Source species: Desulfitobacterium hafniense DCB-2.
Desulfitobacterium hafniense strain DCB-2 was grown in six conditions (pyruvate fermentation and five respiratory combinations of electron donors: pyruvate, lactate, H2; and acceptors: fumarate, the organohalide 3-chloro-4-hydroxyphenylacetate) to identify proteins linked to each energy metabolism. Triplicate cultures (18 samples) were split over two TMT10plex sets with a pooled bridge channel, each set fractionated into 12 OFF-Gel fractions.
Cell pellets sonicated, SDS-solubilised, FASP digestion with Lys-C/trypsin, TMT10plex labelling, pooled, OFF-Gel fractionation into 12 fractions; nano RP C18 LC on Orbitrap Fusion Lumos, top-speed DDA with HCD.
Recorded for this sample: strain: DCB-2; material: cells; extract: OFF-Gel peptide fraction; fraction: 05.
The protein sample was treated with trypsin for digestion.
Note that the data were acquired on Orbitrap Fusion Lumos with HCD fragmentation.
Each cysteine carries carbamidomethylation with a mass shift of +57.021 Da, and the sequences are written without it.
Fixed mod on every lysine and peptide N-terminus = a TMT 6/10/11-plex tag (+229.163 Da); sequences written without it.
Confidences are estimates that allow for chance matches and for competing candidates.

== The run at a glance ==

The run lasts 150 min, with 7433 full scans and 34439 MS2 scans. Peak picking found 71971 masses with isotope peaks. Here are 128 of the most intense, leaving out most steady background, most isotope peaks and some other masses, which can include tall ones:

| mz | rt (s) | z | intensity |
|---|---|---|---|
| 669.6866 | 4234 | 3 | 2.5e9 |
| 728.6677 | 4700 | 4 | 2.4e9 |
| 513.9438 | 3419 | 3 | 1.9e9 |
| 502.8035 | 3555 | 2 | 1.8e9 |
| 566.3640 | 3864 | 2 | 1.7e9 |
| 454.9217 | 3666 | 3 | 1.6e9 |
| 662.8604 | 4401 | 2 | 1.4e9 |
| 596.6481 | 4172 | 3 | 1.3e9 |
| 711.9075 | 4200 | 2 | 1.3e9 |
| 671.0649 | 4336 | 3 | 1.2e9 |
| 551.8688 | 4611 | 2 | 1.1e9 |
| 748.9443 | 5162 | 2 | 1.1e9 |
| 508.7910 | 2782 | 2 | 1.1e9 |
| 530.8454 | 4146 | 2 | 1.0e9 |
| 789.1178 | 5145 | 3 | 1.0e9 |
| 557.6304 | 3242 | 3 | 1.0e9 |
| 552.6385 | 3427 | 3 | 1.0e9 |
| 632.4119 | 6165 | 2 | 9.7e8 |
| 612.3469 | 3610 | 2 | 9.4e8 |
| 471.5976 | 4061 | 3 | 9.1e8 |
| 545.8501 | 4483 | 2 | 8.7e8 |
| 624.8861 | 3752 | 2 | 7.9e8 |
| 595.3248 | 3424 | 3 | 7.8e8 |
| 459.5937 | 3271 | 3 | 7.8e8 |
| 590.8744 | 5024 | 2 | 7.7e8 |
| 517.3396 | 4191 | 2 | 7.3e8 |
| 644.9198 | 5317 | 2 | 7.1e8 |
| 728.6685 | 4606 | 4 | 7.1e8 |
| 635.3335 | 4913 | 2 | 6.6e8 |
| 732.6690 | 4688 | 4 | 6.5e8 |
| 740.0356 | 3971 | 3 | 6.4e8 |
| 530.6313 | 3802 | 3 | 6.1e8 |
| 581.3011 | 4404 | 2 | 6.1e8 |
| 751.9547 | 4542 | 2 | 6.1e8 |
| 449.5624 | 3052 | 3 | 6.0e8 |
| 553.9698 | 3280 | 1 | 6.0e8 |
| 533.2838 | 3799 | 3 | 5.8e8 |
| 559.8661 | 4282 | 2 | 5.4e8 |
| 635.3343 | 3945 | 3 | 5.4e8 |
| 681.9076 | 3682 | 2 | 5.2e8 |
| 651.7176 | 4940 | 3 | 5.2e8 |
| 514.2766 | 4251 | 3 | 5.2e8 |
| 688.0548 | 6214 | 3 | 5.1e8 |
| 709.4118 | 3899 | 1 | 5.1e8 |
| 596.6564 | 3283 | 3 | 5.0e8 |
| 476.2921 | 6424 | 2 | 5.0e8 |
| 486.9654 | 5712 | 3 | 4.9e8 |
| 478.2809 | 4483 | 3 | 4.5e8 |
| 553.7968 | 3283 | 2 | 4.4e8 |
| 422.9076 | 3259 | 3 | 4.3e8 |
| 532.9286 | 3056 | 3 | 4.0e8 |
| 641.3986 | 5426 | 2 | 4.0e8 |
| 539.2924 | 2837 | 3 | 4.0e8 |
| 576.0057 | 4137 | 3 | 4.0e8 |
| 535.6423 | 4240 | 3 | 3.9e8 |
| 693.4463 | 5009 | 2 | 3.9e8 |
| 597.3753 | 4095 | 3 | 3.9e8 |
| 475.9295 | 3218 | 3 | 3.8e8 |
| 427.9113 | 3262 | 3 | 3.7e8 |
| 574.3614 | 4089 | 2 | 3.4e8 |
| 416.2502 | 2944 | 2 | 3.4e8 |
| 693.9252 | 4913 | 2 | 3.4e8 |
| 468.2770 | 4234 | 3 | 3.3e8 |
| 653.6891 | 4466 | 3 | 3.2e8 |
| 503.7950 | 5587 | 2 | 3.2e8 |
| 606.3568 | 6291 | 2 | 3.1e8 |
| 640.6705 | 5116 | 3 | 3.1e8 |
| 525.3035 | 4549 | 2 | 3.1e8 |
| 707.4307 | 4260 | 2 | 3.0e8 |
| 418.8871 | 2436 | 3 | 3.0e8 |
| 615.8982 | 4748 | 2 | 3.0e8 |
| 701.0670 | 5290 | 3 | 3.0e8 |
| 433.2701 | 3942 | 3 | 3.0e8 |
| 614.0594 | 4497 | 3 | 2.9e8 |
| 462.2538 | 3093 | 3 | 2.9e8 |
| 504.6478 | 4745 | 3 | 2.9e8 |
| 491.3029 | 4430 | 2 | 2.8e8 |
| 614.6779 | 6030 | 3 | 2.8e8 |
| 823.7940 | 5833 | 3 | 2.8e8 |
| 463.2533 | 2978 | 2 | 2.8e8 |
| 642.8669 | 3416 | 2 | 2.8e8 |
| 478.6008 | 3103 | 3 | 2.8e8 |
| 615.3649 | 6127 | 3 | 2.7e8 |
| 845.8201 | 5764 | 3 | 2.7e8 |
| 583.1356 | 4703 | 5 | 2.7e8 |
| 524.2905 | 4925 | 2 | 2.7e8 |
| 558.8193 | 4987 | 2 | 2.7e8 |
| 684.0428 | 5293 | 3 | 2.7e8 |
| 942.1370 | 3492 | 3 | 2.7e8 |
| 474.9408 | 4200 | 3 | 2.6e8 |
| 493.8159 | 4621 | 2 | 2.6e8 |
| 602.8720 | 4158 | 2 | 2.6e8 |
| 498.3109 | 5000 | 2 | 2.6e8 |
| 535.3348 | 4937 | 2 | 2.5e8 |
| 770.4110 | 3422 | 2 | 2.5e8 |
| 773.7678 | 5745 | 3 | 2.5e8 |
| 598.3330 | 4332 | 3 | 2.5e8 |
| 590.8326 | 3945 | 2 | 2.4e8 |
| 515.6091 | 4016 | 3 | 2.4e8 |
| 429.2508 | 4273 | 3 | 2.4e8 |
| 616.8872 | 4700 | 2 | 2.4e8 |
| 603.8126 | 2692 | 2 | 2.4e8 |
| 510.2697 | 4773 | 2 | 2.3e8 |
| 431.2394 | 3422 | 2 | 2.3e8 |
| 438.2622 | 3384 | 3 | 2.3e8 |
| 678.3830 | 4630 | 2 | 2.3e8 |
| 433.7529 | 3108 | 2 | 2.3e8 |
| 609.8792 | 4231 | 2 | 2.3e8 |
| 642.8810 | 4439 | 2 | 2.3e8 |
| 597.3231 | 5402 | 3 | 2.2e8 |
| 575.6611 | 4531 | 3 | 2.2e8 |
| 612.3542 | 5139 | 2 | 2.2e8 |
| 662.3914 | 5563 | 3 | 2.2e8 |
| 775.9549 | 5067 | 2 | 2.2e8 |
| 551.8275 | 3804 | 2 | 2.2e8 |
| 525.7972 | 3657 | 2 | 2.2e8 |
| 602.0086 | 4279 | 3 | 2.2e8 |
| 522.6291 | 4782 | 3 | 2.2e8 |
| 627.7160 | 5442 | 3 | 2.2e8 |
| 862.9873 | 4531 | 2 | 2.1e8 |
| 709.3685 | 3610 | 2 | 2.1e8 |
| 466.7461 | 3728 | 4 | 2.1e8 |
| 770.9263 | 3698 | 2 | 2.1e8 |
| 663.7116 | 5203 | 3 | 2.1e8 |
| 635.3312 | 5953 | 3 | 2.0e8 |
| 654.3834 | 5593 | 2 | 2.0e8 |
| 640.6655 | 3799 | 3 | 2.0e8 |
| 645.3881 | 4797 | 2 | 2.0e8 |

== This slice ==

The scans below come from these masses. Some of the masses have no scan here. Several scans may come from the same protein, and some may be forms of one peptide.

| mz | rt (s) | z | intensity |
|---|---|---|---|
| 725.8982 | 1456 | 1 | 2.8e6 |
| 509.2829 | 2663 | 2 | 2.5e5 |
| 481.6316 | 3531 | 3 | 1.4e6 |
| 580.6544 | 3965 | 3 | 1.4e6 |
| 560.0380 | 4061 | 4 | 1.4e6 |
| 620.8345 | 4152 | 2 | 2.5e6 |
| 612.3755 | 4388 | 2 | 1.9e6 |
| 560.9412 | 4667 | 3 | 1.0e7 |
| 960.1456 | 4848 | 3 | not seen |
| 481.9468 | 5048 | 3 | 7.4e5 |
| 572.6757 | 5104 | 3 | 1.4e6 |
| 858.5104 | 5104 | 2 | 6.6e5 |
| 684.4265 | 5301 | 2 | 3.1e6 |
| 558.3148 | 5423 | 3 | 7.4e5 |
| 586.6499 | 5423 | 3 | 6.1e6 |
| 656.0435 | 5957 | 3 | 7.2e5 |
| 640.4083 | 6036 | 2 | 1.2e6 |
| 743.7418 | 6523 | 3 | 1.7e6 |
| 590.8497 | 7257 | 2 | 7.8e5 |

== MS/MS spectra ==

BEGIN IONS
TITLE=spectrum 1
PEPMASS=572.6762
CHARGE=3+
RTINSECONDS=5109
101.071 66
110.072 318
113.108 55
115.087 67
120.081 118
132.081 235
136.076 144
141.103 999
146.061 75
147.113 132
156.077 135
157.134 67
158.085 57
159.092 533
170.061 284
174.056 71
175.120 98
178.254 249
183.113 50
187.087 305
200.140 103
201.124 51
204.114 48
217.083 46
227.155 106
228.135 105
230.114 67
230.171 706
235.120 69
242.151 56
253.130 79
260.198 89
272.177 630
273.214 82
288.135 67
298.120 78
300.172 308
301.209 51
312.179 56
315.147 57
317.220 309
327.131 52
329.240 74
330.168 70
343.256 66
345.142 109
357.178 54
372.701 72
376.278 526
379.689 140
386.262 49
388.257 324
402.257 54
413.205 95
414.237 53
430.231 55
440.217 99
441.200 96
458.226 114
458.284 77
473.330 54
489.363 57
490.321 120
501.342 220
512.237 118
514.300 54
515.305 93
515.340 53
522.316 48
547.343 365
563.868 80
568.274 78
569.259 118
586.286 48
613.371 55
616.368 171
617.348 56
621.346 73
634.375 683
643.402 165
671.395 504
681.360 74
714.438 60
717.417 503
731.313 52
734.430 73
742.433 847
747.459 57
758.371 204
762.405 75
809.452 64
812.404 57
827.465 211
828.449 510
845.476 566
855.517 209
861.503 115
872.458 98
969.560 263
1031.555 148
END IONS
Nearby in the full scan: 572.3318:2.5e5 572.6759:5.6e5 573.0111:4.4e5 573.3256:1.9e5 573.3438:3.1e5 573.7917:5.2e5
Call: VGEGVAINISGNK, firm
Annotated peaks: 228.135 is internal GVA, 230.171 is tag ion, 329.240 is b1+, 357.178 is internal EGVA, 376.278 is y1+, 386.262 is b2+, 490.321 is y2+, 515.305 is b3+, 547.343 is y3+, 616.368 is y4-H2O+, 617.348 is y4-NH3+, 634.375 is y4+, 643.402 is a5+, 671.395 is b5+, 714.438 is a6+, 742.433 is b6+, 747.459 is y5+, 855.517 is b7+, 861.503 is y6+, 969.560 is b8+

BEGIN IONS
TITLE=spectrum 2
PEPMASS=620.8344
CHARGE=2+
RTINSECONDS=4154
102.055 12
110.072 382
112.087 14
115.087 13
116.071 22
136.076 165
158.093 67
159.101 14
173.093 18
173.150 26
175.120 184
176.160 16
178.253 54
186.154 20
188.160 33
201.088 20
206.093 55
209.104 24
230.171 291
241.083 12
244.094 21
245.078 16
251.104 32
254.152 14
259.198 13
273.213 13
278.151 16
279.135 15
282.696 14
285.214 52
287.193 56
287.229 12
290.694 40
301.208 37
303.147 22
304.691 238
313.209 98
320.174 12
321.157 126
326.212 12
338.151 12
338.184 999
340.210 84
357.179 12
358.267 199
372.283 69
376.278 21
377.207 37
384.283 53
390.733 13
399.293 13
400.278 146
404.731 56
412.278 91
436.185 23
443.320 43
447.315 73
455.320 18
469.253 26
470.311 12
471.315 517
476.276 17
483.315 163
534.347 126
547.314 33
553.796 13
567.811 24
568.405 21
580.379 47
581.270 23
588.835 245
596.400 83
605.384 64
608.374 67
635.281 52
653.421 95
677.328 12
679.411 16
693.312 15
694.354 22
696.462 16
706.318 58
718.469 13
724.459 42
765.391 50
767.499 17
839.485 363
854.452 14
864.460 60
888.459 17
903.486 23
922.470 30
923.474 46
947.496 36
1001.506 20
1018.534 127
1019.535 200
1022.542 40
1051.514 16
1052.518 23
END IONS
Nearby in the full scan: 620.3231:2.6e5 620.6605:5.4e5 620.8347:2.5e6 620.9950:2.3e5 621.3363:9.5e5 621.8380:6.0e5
Call: M(ox)VALGADYR, firm
Annotated peaks: 112.087 is R-NH3 immonium, 136.076 is Y immonium, 158.093 is y1-NH3+, 175.120 is y1+, 230.171 is tag ion, 244.094 is internal GAD, 320.174 is y2-H2O+, 321.157 is y2-NH3+, 338.184 is y2+, 357.179 is internal LGAD, 377.207 is b1+, 412.278 is b2-CH4SO+, 436.185 is y3-NH3+, 476.276 is b2+, 483.315 is b3-CH4SO+, 547.314 is b3+, 581.270 is y5+, 588.835 is precursor-CH4SO++, 596.400 is b4-CH4SO+, 653.421 is b5-CH4SO+, 677.328 is y6-NH3+, 694.354 is y6+, 724.459 is b6-CH4SO+, 765.391 is y7+, 839.485 is b7-CH4SO+, 864.460 is y8+, 903.486 is b7+

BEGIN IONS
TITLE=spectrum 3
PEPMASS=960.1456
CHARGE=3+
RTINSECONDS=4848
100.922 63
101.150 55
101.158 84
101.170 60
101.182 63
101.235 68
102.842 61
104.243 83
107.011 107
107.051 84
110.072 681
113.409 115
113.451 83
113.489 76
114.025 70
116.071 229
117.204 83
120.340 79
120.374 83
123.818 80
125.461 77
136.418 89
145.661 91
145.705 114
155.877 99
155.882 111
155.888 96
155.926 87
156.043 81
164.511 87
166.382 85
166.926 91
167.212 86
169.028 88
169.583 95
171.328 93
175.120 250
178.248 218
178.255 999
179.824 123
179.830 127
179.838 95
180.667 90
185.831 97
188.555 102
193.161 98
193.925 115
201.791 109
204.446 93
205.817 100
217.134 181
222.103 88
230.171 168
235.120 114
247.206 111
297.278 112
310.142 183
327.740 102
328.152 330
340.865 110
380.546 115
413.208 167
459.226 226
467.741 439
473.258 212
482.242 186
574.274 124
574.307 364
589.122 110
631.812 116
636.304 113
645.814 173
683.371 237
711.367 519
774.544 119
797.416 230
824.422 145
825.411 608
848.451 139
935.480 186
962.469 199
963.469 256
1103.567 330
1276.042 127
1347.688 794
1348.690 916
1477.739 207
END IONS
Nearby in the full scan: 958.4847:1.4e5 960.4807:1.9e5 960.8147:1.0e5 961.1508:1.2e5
Call: NETHNHPTEIEPFGGAATCLGGAIR, good
Annotated peaks: 110.072 is H immonium, 175.120 is y1+, 230.171 is tag ion, 310.142 is internal PTE-H2O, 328.152 is internal PTE, 413.208 is b5++, 473.258 is b2+, 574.307 is b3+, 636.304 is b9-H2O++, 683.371 is a4+, 711.367 is b4+, 797.416 is a5+, 825.411 is b5+, 962.469 is b6+, 1103.567 is y12+, 1347.688 is y14+, 1348.690 is y14+ iso1

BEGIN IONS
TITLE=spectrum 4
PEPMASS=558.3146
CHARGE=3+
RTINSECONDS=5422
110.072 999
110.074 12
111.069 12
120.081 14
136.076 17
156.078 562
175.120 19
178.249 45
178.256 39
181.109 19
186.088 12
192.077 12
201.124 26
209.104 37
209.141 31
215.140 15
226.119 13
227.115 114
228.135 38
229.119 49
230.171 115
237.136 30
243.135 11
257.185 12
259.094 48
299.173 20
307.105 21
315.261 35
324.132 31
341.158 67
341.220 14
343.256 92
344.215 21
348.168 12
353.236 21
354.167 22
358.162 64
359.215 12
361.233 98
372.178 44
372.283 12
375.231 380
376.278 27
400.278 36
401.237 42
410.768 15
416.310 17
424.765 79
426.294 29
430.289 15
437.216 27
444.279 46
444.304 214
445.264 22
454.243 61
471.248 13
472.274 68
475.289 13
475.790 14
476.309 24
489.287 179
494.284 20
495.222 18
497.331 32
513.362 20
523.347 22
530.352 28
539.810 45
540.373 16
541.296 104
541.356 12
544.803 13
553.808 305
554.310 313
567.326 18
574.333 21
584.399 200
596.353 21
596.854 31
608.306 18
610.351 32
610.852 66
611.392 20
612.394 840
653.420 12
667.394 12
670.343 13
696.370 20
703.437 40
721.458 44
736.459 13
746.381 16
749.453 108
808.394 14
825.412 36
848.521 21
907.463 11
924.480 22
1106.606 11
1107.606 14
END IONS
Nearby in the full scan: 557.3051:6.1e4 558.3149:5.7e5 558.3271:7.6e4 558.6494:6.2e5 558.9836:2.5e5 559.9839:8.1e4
Call: LTPAHVEEILNAH, firm
Annotated peaks: 110.072 is H immonium, 156.078 is y1+, 186.088 is internal NA, 201.124 is internal VE-CO, 209.104 is y2-H2O+, 209.141 is internal HV-CO, 215.140 is internal EI-CO, 227.115 is y2+, 228.135 is internal LN, 229.119 is internal VE, 230.171 is tag ion, 237.136 is internal HV, 243.135 is internal EI, 259.094 is internal EE, 299.173 is internal LNA, 315.261 is a1+, 324.132 is y3-NH3+, 341.158 is y3+, 341.220 is internal ILN, 343.256 is b1+, 354.167 is internal EEI-H2O, 358.162 is internal VEE, 372.178 is internal EEI, 375.231 is b5++, 416.310 is a2+, 424.765 is b6++, 426.294 is b2-H2O+, 437.216 is y4-NH3+, 444.304 is b2+, 454.243 is y4+, 471.248 is internal VEEI, 489.287 is b7++, 495.222 is internal HVEE, 513.362 is a3+, 523.347 is b3-H2O+, 541.356 is b3+, 544.803 is b8-H2O++, 553.808 is b8++, 554.310 is b8++ iso1, 567.326 is y5+, 584.399 is a4+, 610.351 is b9++, 612.394 is b4+, 696.370 is y6+, 721.458 is a5+, 749.453 is b5+, 808.394 is y7-NH3+, 825.412 is y7+, 848.521 is b6+, 907.463 is y8-NH3+, 924.480 is y8+, 1106.606 is b8+, 1107.606 is b8+ iso1

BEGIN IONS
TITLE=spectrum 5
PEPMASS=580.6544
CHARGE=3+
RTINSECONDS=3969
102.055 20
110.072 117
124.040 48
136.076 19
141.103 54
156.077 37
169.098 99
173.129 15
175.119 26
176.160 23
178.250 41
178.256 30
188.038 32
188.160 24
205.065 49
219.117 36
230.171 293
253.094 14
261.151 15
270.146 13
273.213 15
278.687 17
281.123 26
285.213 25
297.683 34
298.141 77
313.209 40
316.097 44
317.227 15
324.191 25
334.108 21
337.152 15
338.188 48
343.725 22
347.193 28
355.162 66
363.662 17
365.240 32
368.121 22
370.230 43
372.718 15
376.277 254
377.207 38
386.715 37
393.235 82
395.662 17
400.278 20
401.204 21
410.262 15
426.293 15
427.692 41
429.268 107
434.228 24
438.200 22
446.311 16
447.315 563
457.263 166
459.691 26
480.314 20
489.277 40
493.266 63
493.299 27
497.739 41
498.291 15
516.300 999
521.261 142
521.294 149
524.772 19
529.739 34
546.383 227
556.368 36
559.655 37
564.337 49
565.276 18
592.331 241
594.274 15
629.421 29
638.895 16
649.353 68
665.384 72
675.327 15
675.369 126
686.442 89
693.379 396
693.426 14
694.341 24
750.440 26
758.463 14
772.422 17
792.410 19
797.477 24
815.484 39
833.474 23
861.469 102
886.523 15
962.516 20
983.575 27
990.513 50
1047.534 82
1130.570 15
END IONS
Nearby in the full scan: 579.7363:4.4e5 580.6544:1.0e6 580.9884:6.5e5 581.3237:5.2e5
Call: YQATPAEGM(ox)VAK, firm
Annotated peaks: 102.055 is E immonium, 136.076 is Y immonium, 230.171 is tag ion, 270.146 is internal ATP, 298.141 is internal PAE, 316.097 is internal EGM(ox)-H2O, 334.108 is internal EGM(ox), 355.162 is internal PAEG, 365.240 is a1+, 376.277 is y1+, 393.235 is b1+, 447.315 is y2+, 493.299 is a2+, 521.294 is b2+, 546.383 is y3+, 564.337 is a3+, 592.331 is b3+, 629.421 is y4-CH4SO+, 665.384 is a4+, 675.369 is b4-H2O+, 686.442 is y5-CH4SO+, 693.379 is b4+, 693.426 is y4+, 750.440 is y5+, 772.422 is b5-H2O+, 815.484 is y6-CH4SO+, 833.474 is a6+, 861.469 is b6+, 886.523 is y7-CH4SO+, 962.516 is a7+, 983.575 is y8-CH4SO+, 990.513 is b7+, 1047.534 is b8+, 1130.570 is b9-CH4SO+

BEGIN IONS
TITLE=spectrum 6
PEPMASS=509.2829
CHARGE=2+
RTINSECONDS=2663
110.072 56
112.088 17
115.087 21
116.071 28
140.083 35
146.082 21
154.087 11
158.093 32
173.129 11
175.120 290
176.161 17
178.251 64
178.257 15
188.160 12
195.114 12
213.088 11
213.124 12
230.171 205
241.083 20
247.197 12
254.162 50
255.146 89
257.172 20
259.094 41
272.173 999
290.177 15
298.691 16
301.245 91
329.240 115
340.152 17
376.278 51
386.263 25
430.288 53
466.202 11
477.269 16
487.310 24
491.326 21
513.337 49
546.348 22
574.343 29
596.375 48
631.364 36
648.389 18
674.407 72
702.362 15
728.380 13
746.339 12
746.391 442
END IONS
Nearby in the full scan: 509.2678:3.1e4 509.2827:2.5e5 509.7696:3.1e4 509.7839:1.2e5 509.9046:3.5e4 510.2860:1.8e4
Call: VTGSGDPR, good
Annotated peaks: 112.088 is R-NH3 immonium, 158.093 is y1-NH3+, 175.120 is y1+, 213.088 is internal DP, 230.171 is tag ion, 254.162 is y2-H2O+, 255.146 is y2-NH3+, 272.173 is y2+, 301.245 is a1+, 329.240 is b1+, 430.288 is b2+, 487.310 is b3+, 546.348 is a4+, 574.343 is b4+, 631.364 is b5+, 728.380 is b6-H2O+, 746.391 is b6+

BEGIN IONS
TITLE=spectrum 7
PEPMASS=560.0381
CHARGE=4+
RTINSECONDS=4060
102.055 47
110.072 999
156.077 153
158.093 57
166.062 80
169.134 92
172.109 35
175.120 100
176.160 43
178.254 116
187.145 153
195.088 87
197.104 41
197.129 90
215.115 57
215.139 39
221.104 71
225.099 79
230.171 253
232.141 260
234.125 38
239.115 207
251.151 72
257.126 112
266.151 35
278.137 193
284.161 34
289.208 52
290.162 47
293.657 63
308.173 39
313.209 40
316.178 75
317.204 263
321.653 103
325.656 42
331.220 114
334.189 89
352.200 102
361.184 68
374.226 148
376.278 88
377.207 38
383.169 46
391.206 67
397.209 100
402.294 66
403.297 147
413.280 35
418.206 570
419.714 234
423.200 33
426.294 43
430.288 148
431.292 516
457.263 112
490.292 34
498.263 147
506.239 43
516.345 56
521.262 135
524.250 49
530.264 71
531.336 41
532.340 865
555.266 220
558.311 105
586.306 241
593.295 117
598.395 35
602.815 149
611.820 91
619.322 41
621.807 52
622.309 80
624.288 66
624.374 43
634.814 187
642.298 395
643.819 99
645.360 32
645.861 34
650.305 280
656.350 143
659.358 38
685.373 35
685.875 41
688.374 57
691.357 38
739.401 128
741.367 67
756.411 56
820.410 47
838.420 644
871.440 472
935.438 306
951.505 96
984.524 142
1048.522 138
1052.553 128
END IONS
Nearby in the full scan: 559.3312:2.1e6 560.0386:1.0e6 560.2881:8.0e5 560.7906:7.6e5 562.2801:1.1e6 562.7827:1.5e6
Call: SGM(ox)ELGDIHTIPVSHGEGR, firm
Annotated peaks: 102.055 is E immonium, 110.072 is H immonium, 158.093 is y1-NH3+, 169.134 is internal PV-CO, 175.120 is y1+, 187.145 is internal TI-CO, 195.088 is internal HG, 197.104 is internal SH-CO, 197.129 is internal PV, 215.115 is y2-NH3+, 215.139 is internal TI, 221.104 is internal HT-H2O, 225.099 is internal SH, 230.171 is tag ion, 232.141 is y2+, 239.115 is internal HT, 251.151 is internal IH, 266.151 is internal PVS-H2O, 278.137 is y5++, 284.161 is internal PVS, 289.208 is a1+, 317.204 is b1+, 321.653 is y6++, 334.189 is internal IHT-H2O, 352.200 is internal IHT, 361.184 is y3+, 374.226 is b2+, 397.209 is y11+++, 418.206 is y4+, 419.714 is y8++, 423.200 is internal GDIH, 457.263 is b3-CH4SO+, 521.262 is b3+, 555.266 is y5+, 586.306 is y11-H2O++, 593.295 is b9++, 622.309 is a4+, 624.288 is y6-H2O+, 634.814 is b10-H2O++, 642.298 is y6+, 643.819 is b10++, 650.305 is b4+, 691.357 is b11-H2O++, 741.367 is y7+, 756.411 is b6-CH4SO+, 820.410 is b6+, 838.420 is y8+, 871.440 is b7-CH4SO+, 935.438 is b7+, 951.505 is y9+, 984.524 is b8-CH4SO+, 1048.522 is b8+, 1052.553 is y10+

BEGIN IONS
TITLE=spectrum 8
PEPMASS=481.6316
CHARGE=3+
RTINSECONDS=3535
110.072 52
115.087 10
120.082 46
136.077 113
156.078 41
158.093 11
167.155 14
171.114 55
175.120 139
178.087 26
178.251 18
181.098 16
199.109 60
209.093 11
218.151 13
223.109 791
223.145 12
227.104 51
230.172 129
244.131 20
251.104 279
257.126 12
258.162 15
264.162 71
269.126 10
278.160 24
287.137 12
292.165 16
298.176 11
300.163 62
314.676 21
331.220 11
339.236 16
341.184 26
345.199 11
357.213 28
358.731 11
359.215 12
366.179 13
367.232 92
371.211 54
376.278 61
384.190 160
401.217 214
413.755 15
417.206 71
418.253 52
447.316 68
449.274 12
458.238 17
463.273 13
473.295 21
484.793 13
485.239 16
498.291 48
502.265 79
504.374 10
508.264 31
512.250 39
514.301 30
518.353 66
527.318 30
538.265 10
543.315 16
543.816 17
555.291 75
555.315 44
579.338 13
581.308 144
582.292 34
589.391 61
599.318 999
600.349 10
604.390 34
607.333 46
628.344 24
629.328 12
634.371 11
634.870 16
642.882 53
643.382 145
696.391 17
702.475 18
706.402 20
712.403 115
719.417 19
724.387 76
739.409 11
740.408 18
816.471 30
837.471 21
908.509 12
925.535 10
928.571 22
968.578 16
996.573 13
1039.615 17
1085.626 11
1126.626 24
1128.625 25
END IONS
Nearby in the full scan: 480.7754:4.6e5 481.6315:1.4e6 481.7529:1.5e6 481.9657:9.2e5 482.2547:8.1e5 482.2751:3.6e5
Call: ERPEIAAAK, good
Annotated peaks: 230.172 is tag ion, 258.162 is b2++, 298.176 is b3-NH3++, 331.220 is a1+, 359.215 is b1+, 371.211 is b4++, 376.278 is y1+, 447.316 is y2+, 463.273 is b6++, 498.291 is b2-NH3+, 518.353 is y3+, 589.391 is y4+, 702.475 is y5+, 724.387 is b4-NH3+, 837.471 is b5-NH3+, 908.509 is b6-NH3+, 925.535 is b6+, 928.571 is y7+, 968.578 is a7+, 996.573 is b7+

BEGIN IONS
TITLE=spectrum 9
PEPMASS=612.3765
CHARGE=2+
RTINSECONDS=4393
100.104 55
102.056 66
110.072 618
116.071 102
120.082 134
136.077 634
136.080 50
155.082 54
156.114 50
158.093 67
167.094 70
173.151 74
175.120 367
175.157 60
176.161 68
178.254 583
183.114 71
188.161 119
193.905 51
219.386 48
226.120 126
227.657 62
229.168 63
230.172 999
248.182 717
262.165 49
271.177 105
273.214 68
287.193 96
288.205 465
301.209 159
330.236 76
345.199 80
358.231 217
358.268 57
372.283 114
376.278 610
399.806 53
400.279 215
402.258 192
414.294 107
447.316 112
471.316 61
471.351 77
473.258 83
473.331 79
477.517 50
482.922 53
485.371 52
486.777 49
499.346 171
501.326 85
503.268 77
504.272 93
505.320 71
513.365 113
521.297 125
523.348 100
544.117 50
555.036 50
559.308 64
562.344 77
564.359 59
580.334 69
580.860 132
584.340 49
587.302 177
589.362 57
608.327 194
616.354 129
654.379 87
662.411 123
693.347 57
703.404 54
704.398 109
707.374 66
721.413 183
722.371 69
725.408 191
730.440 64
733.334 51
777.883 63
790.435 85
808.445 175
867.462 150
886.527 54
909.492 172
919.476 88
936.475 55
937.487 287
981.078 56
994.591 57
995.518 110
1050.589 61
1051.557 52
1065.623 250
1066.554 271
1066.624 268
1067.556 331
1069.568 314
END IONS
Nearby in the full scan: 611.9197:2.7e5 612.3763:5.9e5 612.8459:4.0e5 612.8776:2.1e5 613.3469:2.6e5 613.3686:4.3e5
Call: GLVYGEK, firm
Annotated peaks: 102.056 is E immonium, 136.077 is Y immonium, 230.172 is tag ion, 287.193 is b1+, 358.268 is y1-H2O+, 372.283 is a2+, 376.278 is y1+, 400.279 is b2+, 471.351 is a3+, 499.346 is b3+, 505.320 is y2+, 562.344 is y3+, 662.411 is b4+, 725.408 is y4+

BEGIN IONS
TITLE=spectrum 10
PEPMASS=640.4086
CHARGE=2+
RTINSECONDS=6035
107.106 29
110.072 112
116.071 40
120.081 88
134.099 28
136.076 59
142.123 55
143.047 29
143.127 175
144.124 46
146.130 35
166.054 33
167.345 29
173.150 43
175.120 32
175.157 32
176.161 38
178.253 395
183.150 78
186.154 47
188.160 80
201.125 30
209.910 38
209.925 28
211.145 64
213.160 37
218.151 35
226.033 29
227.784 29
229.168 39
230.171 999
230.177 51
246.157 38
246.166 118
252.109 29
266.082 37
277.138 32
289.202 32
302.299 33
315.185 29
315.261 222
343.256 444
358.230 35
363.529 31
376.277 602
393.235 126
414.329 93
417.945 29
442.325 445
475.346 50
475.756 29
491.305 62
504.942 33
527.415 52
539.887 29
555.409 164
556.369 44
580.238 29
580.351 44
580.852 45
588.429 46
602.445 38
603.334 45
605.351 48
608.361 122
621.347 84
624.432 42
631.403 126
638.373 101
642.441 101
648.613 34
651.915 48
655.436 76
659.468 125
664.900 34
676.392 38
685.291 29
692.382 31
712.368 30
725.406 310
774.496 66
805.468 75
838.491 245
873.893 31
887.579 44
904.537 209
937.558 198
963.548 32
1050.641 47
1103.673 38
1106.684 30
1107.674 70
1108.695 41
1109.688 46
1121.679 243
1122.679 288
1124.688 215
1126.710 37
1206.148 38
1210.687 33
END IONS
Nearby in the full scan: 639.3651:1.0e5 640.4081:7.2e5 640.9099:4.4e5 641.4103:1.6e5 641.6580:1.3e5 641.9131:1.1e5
Call: LVISFDK, firm
Annotated peaks: 120.081 is F immonium, 230.171 is tag ion, 315.261 is a1+, 343.256 is b1+, 376.277 is y1+, 414.329 is a2+, 442.325 is b2+, 491.305 is y2+, 527.415 is a3+, 555.409 is b3+, 621.347 is y3-NH3+, 624.432 is b4-H2O+, 631.403 is precursor-H2O++, 638.373 is y3+, 642.441 is b4+, 725.406 is y4+, 838.491 is y5+, 904.537 is b6+, 937.558 is y6+

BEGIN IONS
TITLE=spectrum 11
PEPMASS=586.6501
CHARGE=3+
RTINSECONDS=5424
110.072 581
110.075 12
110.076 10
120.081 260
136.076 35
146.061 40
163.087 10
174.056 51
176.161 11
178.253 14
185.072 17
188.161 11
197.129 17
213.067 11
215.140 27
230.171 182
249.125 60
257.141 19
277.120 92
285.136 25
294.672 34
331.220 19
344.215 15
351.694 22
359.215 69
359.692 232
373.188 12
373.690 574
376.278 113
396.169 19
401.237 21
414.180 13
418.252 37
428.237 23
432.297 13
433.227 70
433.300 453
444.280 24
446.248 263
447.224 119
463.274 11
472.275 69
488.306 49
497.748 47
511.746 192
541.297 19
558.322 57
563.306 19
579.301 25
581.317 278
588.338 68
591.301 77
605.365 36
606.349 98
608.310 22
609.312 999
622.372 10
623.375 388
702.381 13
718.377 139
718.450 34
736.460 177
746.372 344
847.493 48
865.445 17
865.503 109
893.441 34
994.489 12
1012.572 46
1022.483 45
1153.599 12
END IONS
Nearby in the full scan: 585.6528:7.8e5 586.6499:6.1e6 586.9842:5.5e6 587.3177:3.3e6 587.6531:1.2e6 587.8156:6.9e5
Call: ESYHFEIW(kyn)GK, good
Annotated peaks: 110.072 is H immonium, 120.081 is F immonium, 136.076 is Y immonium, 230.171 is tag ion, 249.125 is internal FE-CO, 257.141 is internal HF-CO, 277.120 is internal FE, 285.136 is internal HF, 331.220 is a1+, 359.215 is b1+, 373.690 is b4++, 376.278 is y1+, 396.169 is internal HFE-H2O, 414.180 is internal HFE, 418.252 is a2+, 428.237 is b2-H2O+, 433.300 is y2+, 446.248 is b2+, 447.224 is b5++, 511.746 is b6++, 581.317 is a3+, 591.301 is b3-H2O+, 605.365 is y3-H2O+, 606.349 is y3-NH3+, 609.312 is b3+, 623.375 is y3+, 718.377 is a4+, 718.450 is y4-H2O+, 736.460 is y4+, 746.372 is b4+, 847.493 is y5-H2O+, 865.445 is a5+, 865.503 is y5+, 893.441 is b5+, 994.489 is a6+, 1012.572 is y6+, 1022.483 is b6+

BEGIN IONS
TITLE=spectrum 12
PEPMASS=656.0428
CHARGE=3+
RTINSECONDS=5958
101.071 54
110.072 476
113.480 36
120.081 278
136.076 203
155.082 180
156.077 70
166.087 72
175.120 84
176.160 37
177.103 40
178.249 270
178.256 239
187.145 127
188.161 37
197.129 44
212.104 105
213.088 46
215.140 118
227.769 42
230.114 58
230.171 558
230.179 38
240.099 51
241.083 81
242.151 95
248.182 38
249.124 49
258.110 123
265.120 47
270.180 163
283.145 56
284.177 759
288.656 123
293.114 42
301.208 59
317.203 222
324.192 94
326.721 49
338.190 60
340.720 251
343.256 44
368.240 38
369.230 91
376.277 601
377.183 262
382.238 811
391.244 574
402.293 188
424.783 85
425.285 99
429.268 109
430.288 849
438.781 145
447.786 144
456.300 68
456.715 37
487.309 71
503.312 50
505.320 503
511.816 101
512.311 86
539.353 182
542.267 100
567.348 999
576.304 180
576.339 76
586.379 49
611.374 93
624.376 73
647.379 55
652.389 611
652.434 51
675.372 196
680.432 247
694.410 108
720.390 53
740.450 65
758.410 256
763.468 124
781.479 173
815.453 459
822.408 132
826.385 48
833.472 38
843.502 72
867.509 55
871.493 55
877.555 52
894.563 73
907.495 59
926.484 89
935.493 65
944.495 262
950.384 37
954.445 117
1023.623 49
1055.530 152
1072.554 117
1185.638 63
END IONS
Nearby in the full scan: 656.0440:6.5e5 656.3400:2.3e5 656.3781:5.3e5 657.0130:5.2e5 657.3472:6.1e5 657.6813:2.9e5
Call: SIHLTLQEYFEK, firm
Annotated peaks: 101.071 is Q immonium, 110.072 is H immonium, 120.081 is F immonium, 136.076 is Y immonium, 187.145 is internal LT-CO, 197.129 is internal LT-H2O, 215.140 is internal LT, 230.114 is internal QE-CO, 230.171 is tag ion, 240.099 is internal QE-H2O, 242.151 is internal LQ, 258.110 is internal QE, 265.120 is internal EY-CO, 284.177 is b3++, 293.114 is internal EY, 317.203 is b1+, 340.720 is b4++, 376.277 is y1+, 382.238 is b5-H2O++, 391.244 is b5++, 402.293 is a2+, 430.288 is b2+, 438.781 is b6-H2O++, 447.786 is b6++, 487.309 is y2-H2O+, 505.320 is y2+, 511.816 is b7++, 539.353 is a3+, 567.348 is b3+, 576.339 is b8++, 652.389 is y3+, 652.434 is a4+, 680.432 is b4+, 763.468 is b5-H2O+, 781.479 is b5+, 815.453 is y4+, 894.563 is b6+, 926.484 is y5-H2O+, 944.495 is y5+, 1055.530 is y6-NH3+, 1072.554 is y6+, 1185.638 is y7+

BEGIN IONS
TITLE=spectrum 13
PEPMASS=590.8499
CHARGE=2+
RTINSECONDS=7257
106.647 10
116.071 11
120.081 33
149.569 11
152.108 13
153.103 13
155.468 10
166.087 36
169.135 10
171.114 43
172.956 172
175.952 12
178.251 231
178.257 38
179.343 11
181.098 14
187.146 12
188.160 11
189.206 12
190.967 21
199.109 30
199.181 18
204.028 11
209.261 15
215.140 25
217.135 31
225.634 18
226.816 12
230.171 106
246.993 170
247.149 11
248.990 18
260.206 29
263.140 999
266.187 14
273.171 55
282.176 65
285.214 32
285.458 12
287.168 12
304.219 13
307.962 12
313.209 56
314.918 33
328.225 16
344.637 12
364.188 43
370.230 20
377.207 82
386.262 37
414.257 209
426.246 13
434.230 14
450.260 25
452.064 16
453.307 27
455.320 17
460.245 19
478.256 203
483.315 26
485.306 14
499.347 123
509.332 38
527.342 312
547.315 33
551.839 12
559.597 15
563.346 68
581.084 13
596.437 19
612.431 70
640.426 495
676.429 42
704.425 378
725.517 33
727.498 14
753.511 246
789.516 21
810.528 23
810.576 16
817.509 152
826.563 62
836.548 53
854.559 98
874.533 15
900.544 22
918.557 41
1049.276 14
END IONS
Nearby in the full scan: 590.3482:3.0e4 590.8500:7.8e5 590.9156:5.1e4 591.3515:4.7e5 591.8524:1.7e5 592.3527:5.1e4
Call: M(ox)TILLTPF, firm
Annotated peaks: 120.081 is F immonium, 166.087 is y1+, 230.171 is tag ion, 263.140 is y2+, 328.225 is internal TIL, 364.188 is y3+, 377.207 is b1+, 414.257 is b2-CH4SO+, 450.260 is a2+, 460.245 is b2-H2O+, 478.256 is b2+, 527.342 is b3-CH4SO+, 563.346 is a3+, 640.426 is b4-CH4SO+, 676.429 is a4+, 704.425 is b4+, 753.511 is b5-CH4SO+, 789.516 is a5+, 817.509 is b5+, 854.559 is b6-CH4SO+, 900.544 is b6-H2O+, 918.557 is b6+

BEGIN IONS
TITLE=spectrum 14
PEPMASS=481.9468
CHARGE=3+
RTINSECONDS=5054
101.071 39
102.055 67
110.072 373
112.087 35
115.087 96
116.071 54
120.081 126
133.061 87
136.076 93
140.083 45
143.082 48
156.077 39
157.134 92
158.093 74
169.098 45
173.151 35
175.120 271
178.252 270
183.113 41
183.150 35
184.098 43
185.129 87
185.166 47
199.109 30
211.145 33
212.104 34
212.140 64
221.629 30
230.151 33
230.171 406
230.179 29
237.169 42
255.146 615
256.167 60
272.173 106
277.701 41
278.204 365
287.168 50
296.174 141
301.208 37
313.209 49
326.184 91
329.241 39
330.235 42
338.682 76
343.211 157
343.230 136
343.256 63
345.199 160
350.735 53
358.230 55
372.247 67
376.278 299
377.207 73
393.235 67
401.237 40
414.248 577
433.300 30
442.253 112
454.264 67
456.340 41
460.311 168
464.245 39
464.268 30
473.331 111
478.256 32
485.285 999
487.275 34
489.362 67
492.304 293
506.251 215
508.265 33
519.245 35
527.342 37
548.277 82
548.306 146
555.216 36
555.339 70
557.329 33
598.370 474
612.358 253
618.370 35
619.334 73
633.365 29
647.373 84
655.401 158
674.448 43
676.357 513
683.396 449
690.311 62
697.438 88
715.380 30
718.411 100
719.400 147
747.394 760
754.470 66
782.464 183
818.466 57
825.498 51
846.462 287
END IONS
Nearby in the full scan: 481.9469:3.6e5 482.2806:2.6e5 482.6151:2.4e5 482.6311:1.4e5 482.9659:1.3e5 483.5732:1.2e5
Call: M(ox)EIGAVIAAAPR, firm
Annotated peaks: 102.055 is E immonium, 112.087 is R-NH3 immonium, 115.087 is internal AA-CO, 143.082 is internal AA, 157.134 is internal IA-CO, 158.093 is y1-NH3+, 169.098 is internal AP, 175.120 is y1+, 185.129 is internal IA, 230.171 is tag ion, 255.146 is y2-NH3+, 256.167 is internal IAA, 272.173 is y2+, 326.184 is y3-NH3+, 343.211 is y3+, 377.207 is b1+, 414.248 is y4+, 442.253 is b2-CH4SO+, 478.256 is a2+, 485.285 is y5+, 506.251 is b2+, 555.339 is b3-CH4SO+, 598.370 is y6+, 612.358 is b4-CH4SO+, 619.334 is b3+, 676.357 is b4+, 683.396 is b5-CH4SO+, 697.438 is y7+, 719.400 is a5+, 747.394 is b5+, 782.464 is b6-CH4SO+, 818.466 is a6+, 825.498 is y9+, 846.462 is b6+

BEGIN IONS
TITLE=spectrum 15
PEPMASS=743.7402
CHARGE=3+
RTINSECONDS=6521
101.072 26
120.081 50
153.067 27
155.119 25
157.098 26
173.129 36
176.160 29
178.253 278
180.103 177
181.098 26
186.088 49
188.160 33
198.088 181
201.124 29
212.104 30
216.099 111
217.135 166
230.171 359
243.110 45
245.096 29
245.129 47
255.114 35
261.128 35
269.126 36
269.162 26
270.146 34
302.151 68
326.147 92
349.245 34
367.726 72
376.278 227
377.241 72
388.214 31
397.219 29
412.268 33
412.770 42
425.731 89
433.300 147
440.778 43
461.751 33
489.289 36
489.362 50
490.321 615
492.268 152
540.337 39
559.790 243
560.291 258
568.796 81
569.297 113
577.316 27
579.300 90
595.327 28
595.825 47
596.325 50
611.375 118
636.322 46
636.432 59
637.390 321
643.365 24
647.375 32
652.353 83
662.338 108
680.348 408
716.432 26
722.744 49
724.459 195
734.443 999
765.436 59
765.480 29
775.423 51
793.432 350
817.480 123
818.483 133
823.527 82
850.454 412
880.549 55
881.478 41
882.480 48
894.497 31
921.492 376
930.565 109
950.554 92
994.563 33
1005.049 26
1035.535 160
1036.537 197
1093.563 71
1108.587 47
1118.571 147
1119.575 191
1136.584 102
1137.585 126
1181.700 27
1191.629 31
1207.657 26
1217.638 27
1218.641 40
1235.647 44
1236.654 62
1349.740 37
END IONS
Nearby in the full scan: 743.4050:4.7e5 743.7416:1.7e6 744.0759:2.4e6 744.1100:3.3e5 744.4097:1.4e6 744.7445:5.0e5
Call: FDSTIGANTVLM(ox)PFGGK, firm
Annotated peaks: 120.081 is F immonium, 173.129 is internal TV-CO, 186.088 is internal AN, 198.088 is internal NT-H2O, 201.124 is internal TV, 216.099 is internal NT, 217.135 is internal PF-CO, 230.171 is tag ion, 243.110 is internal GAN, 245.096 is internal M(ox)P, 245.129 is internal PF, 261.128 is internal LM(ox), 302.151 is internal PFG, 349.245 is a1+, 367.726 is y5++, 376.278 is y1+, 377.241 is b1+, 433.300 is y2+, 490.321 is y3+, 492.268 is b2+, 579.300 is b3+, 637.390 is y4+, 652.353 is a4+, 662.338 is b4-H2O+, 680.348 is b4+, 734.443 is y5+, 765.436 is a5+, 793.432 is b5+, 817.480 is y6-CH4SO+, 850.454 is b6+, 881.478 is y6+, 921.492 is b7+, 930.565 is y7-CH4SO+, 994.563 is y7+, 1035.535 is b8+, 1036.537 is b8+ iso1, 1108.587 is a9+, 1118.571 is b9-H2O+, 1119.575 is b9-H2O+ iso1, 1136.584 is b9+, 1137.585 is b9+ iso1, 1207.657 is a10+, 1217.638 is b10-H2O+, 1218.641 is b10-H2O+ iso1, 1235.647 is b10+, 1236.654 is b10+ iso1

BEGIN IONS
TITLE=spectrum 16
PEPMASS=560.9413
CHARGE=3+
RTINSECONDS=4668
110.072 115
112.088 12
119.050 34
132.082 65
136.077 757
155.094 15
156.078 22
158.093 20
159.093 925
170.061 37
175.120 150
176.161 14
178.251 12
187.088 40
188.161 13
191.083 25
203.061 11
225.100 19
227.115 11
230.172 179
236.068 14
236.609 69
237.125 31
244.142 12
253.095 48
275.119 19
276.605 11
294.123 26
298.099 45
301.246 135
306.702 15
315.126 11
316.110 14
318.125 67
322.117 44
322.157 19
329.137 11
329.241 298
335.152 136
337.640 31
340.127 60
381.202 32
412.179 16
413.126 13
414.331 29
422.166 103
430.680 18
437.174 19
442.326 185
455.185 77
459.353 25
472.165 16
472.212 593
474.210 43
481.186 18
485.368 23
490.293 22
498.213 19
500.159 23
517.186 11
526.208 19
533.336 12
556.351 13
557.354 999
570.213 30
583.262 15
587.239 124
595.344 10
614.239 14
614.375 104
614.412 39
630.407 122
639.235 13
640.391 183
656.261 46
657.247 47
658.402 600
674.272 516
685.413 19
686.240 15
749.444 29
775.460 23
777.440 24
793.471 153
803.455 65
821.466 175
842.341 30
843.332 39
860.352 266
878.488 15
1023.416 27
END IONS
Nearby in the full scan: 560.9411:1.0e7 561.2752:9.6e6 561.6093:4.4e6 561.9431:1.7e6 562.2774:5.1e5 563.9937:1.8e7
Call: VIDTYWSDHCR, firm
Annotated peaks: 110.072 is H immonium, 112.088 is R-NH3 immonium, 136.077 is Y immonium, 158.093 is y1-NH3+, 159.093 is W immonium, 175.120 is y1+, 225.100 is internal DH-CO, 230.172 is tag ion, 236.609 is y3++, 253.095 is internal DH, 294.123 is y4++, 298.099 is internal HC, 301.246 is a1+, 318.125 is y2-NH3+, 322.117 is internal SDH-H2O, 329.241 is b1+, 335.152 is y2+, 337.640 is y5++, 340.127 is internal SDH, 413.126 is internal DHC, 414.331 is a2+, 422.166 is y6-NH3++, 430.680 is y6++, 442.326 is b2+, 455.185 is y3-NH3+, 472.212 is y3+, 500.159 is internal SDHC, 526.208 is internal WSDH, 557.354 is b3+, 570.213 is y4-NH3+, 587.239 is y4+, 630.407 is a4+, 640.391 is b4-H2O+, 656.261 is y5-H2O+, 657.247 is y5-NH3+, 658.402 is b4+, 674.272 is y5+, 793.471 is a5+, 803.455 is b5-H2O+, 821.466 is b5+, 842.341 is y6-H2O+, 843.332 is y6-NH3+, 860.352 is y6+, 1023.416 is y7+

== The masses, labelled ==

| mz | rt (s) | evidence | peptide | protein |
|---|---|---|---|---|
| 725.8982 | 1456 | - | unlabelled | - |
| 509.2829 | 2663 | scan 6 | VTGSGDPR | Phosphoribosylformylglycinamidine synthase (B8FNZ8) |
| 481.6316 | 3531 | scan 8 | ERPEIAAAK | Phosphoribosylformylglycinamidine synthase (B8FNZ8) |
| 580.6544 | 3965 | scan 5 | YQATPAEGM(ox)VAK | Phosphoribosylformylglycinamidine synthase (B8FNZ8) |
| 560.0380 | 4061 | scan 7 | SGM(ox)ELGDIHTIPVSHGEGR | Phosphoribosylformylglycinamidine synthase (B8FNZ8) |
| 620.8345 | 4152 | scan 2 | M(ox)VALGADYR | Phosphoribosylformylglycinamidine synthase (B8FNZ8) |
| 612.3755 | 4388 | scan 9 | GLVYGEK | Phosphoribosylformylglycinamidine synthase (B8FNZ8) |
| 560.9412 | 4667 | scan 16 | VIDTYWSDHCR | Phosphoribosylformylglycinamidine synthase (B8FNZ8) |
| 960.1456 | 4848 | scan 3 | NETHNHPTEIEPFGGAATCLGGAIR | Phosphoribosylformylglycinamidine synthase (B8FNZ8) |
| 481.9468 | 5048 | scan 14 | M(ox)EIGAVIAAAPR | Phosphoribosylformylglycinamidine synthase (B8FNZ8) |
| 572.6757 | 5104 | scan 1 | VGEGVAINISGNK | Phosphoribosylformylglycinamidine synthase (B8FNZ8) |
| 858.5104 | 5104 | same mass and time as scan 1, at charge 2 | VGEGVAINISGNK | Phosphoribosylformylglycinamidine synthase (B8FNZ8) |
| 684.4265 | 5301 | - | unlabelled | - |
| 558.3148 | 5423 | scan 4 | LTPAHVEEILNAH | Threonine aldolase (B8FZR7) |
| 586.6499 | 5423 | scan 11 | ESYHFEIW(kyn)GK | Threonine aldolase (B8FZR7) |
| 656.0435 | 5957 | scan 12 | SIHLTLQEYFEK | Phosphoribosylformylglycinamidine synthase (B8FNZ8) |
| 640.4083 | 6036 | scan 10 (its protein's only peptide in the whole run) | LVISFDK | Uncharacterized protein (B8FZS9) (rests on one peptide) |
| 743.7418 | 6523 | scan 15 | FDSTIGANTVLM(ox)PFGGK | Phosphoribosylformylglycinamidine synthase (B8FNZ8) |
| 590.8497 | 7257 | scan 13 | M(ox)TILLTPF | Ferrous iron transport protein B (B8G0U1) |

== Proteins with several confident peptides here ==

- Scans 1, 2, 3, 5, 6, 7, 8, 9, 12, 14, 15 and 16: 12 peptides of Phosphoribosylformylglycinamidine synthase (Dhaf_1471, B8FNZ8). These scans cover residues 113-121, 220-230, 264-270, 328-352, 367-374, 425-436, 692-720, 762-782, 1177-1195 and 1258-1270 of its 1284 residues.
- Scans 4 and 11: 2 peptides of Threonine aldolase (Dhaf_1081, B8FZR7). These scans cover residues 112-124 and 300-309 of its 344 residues.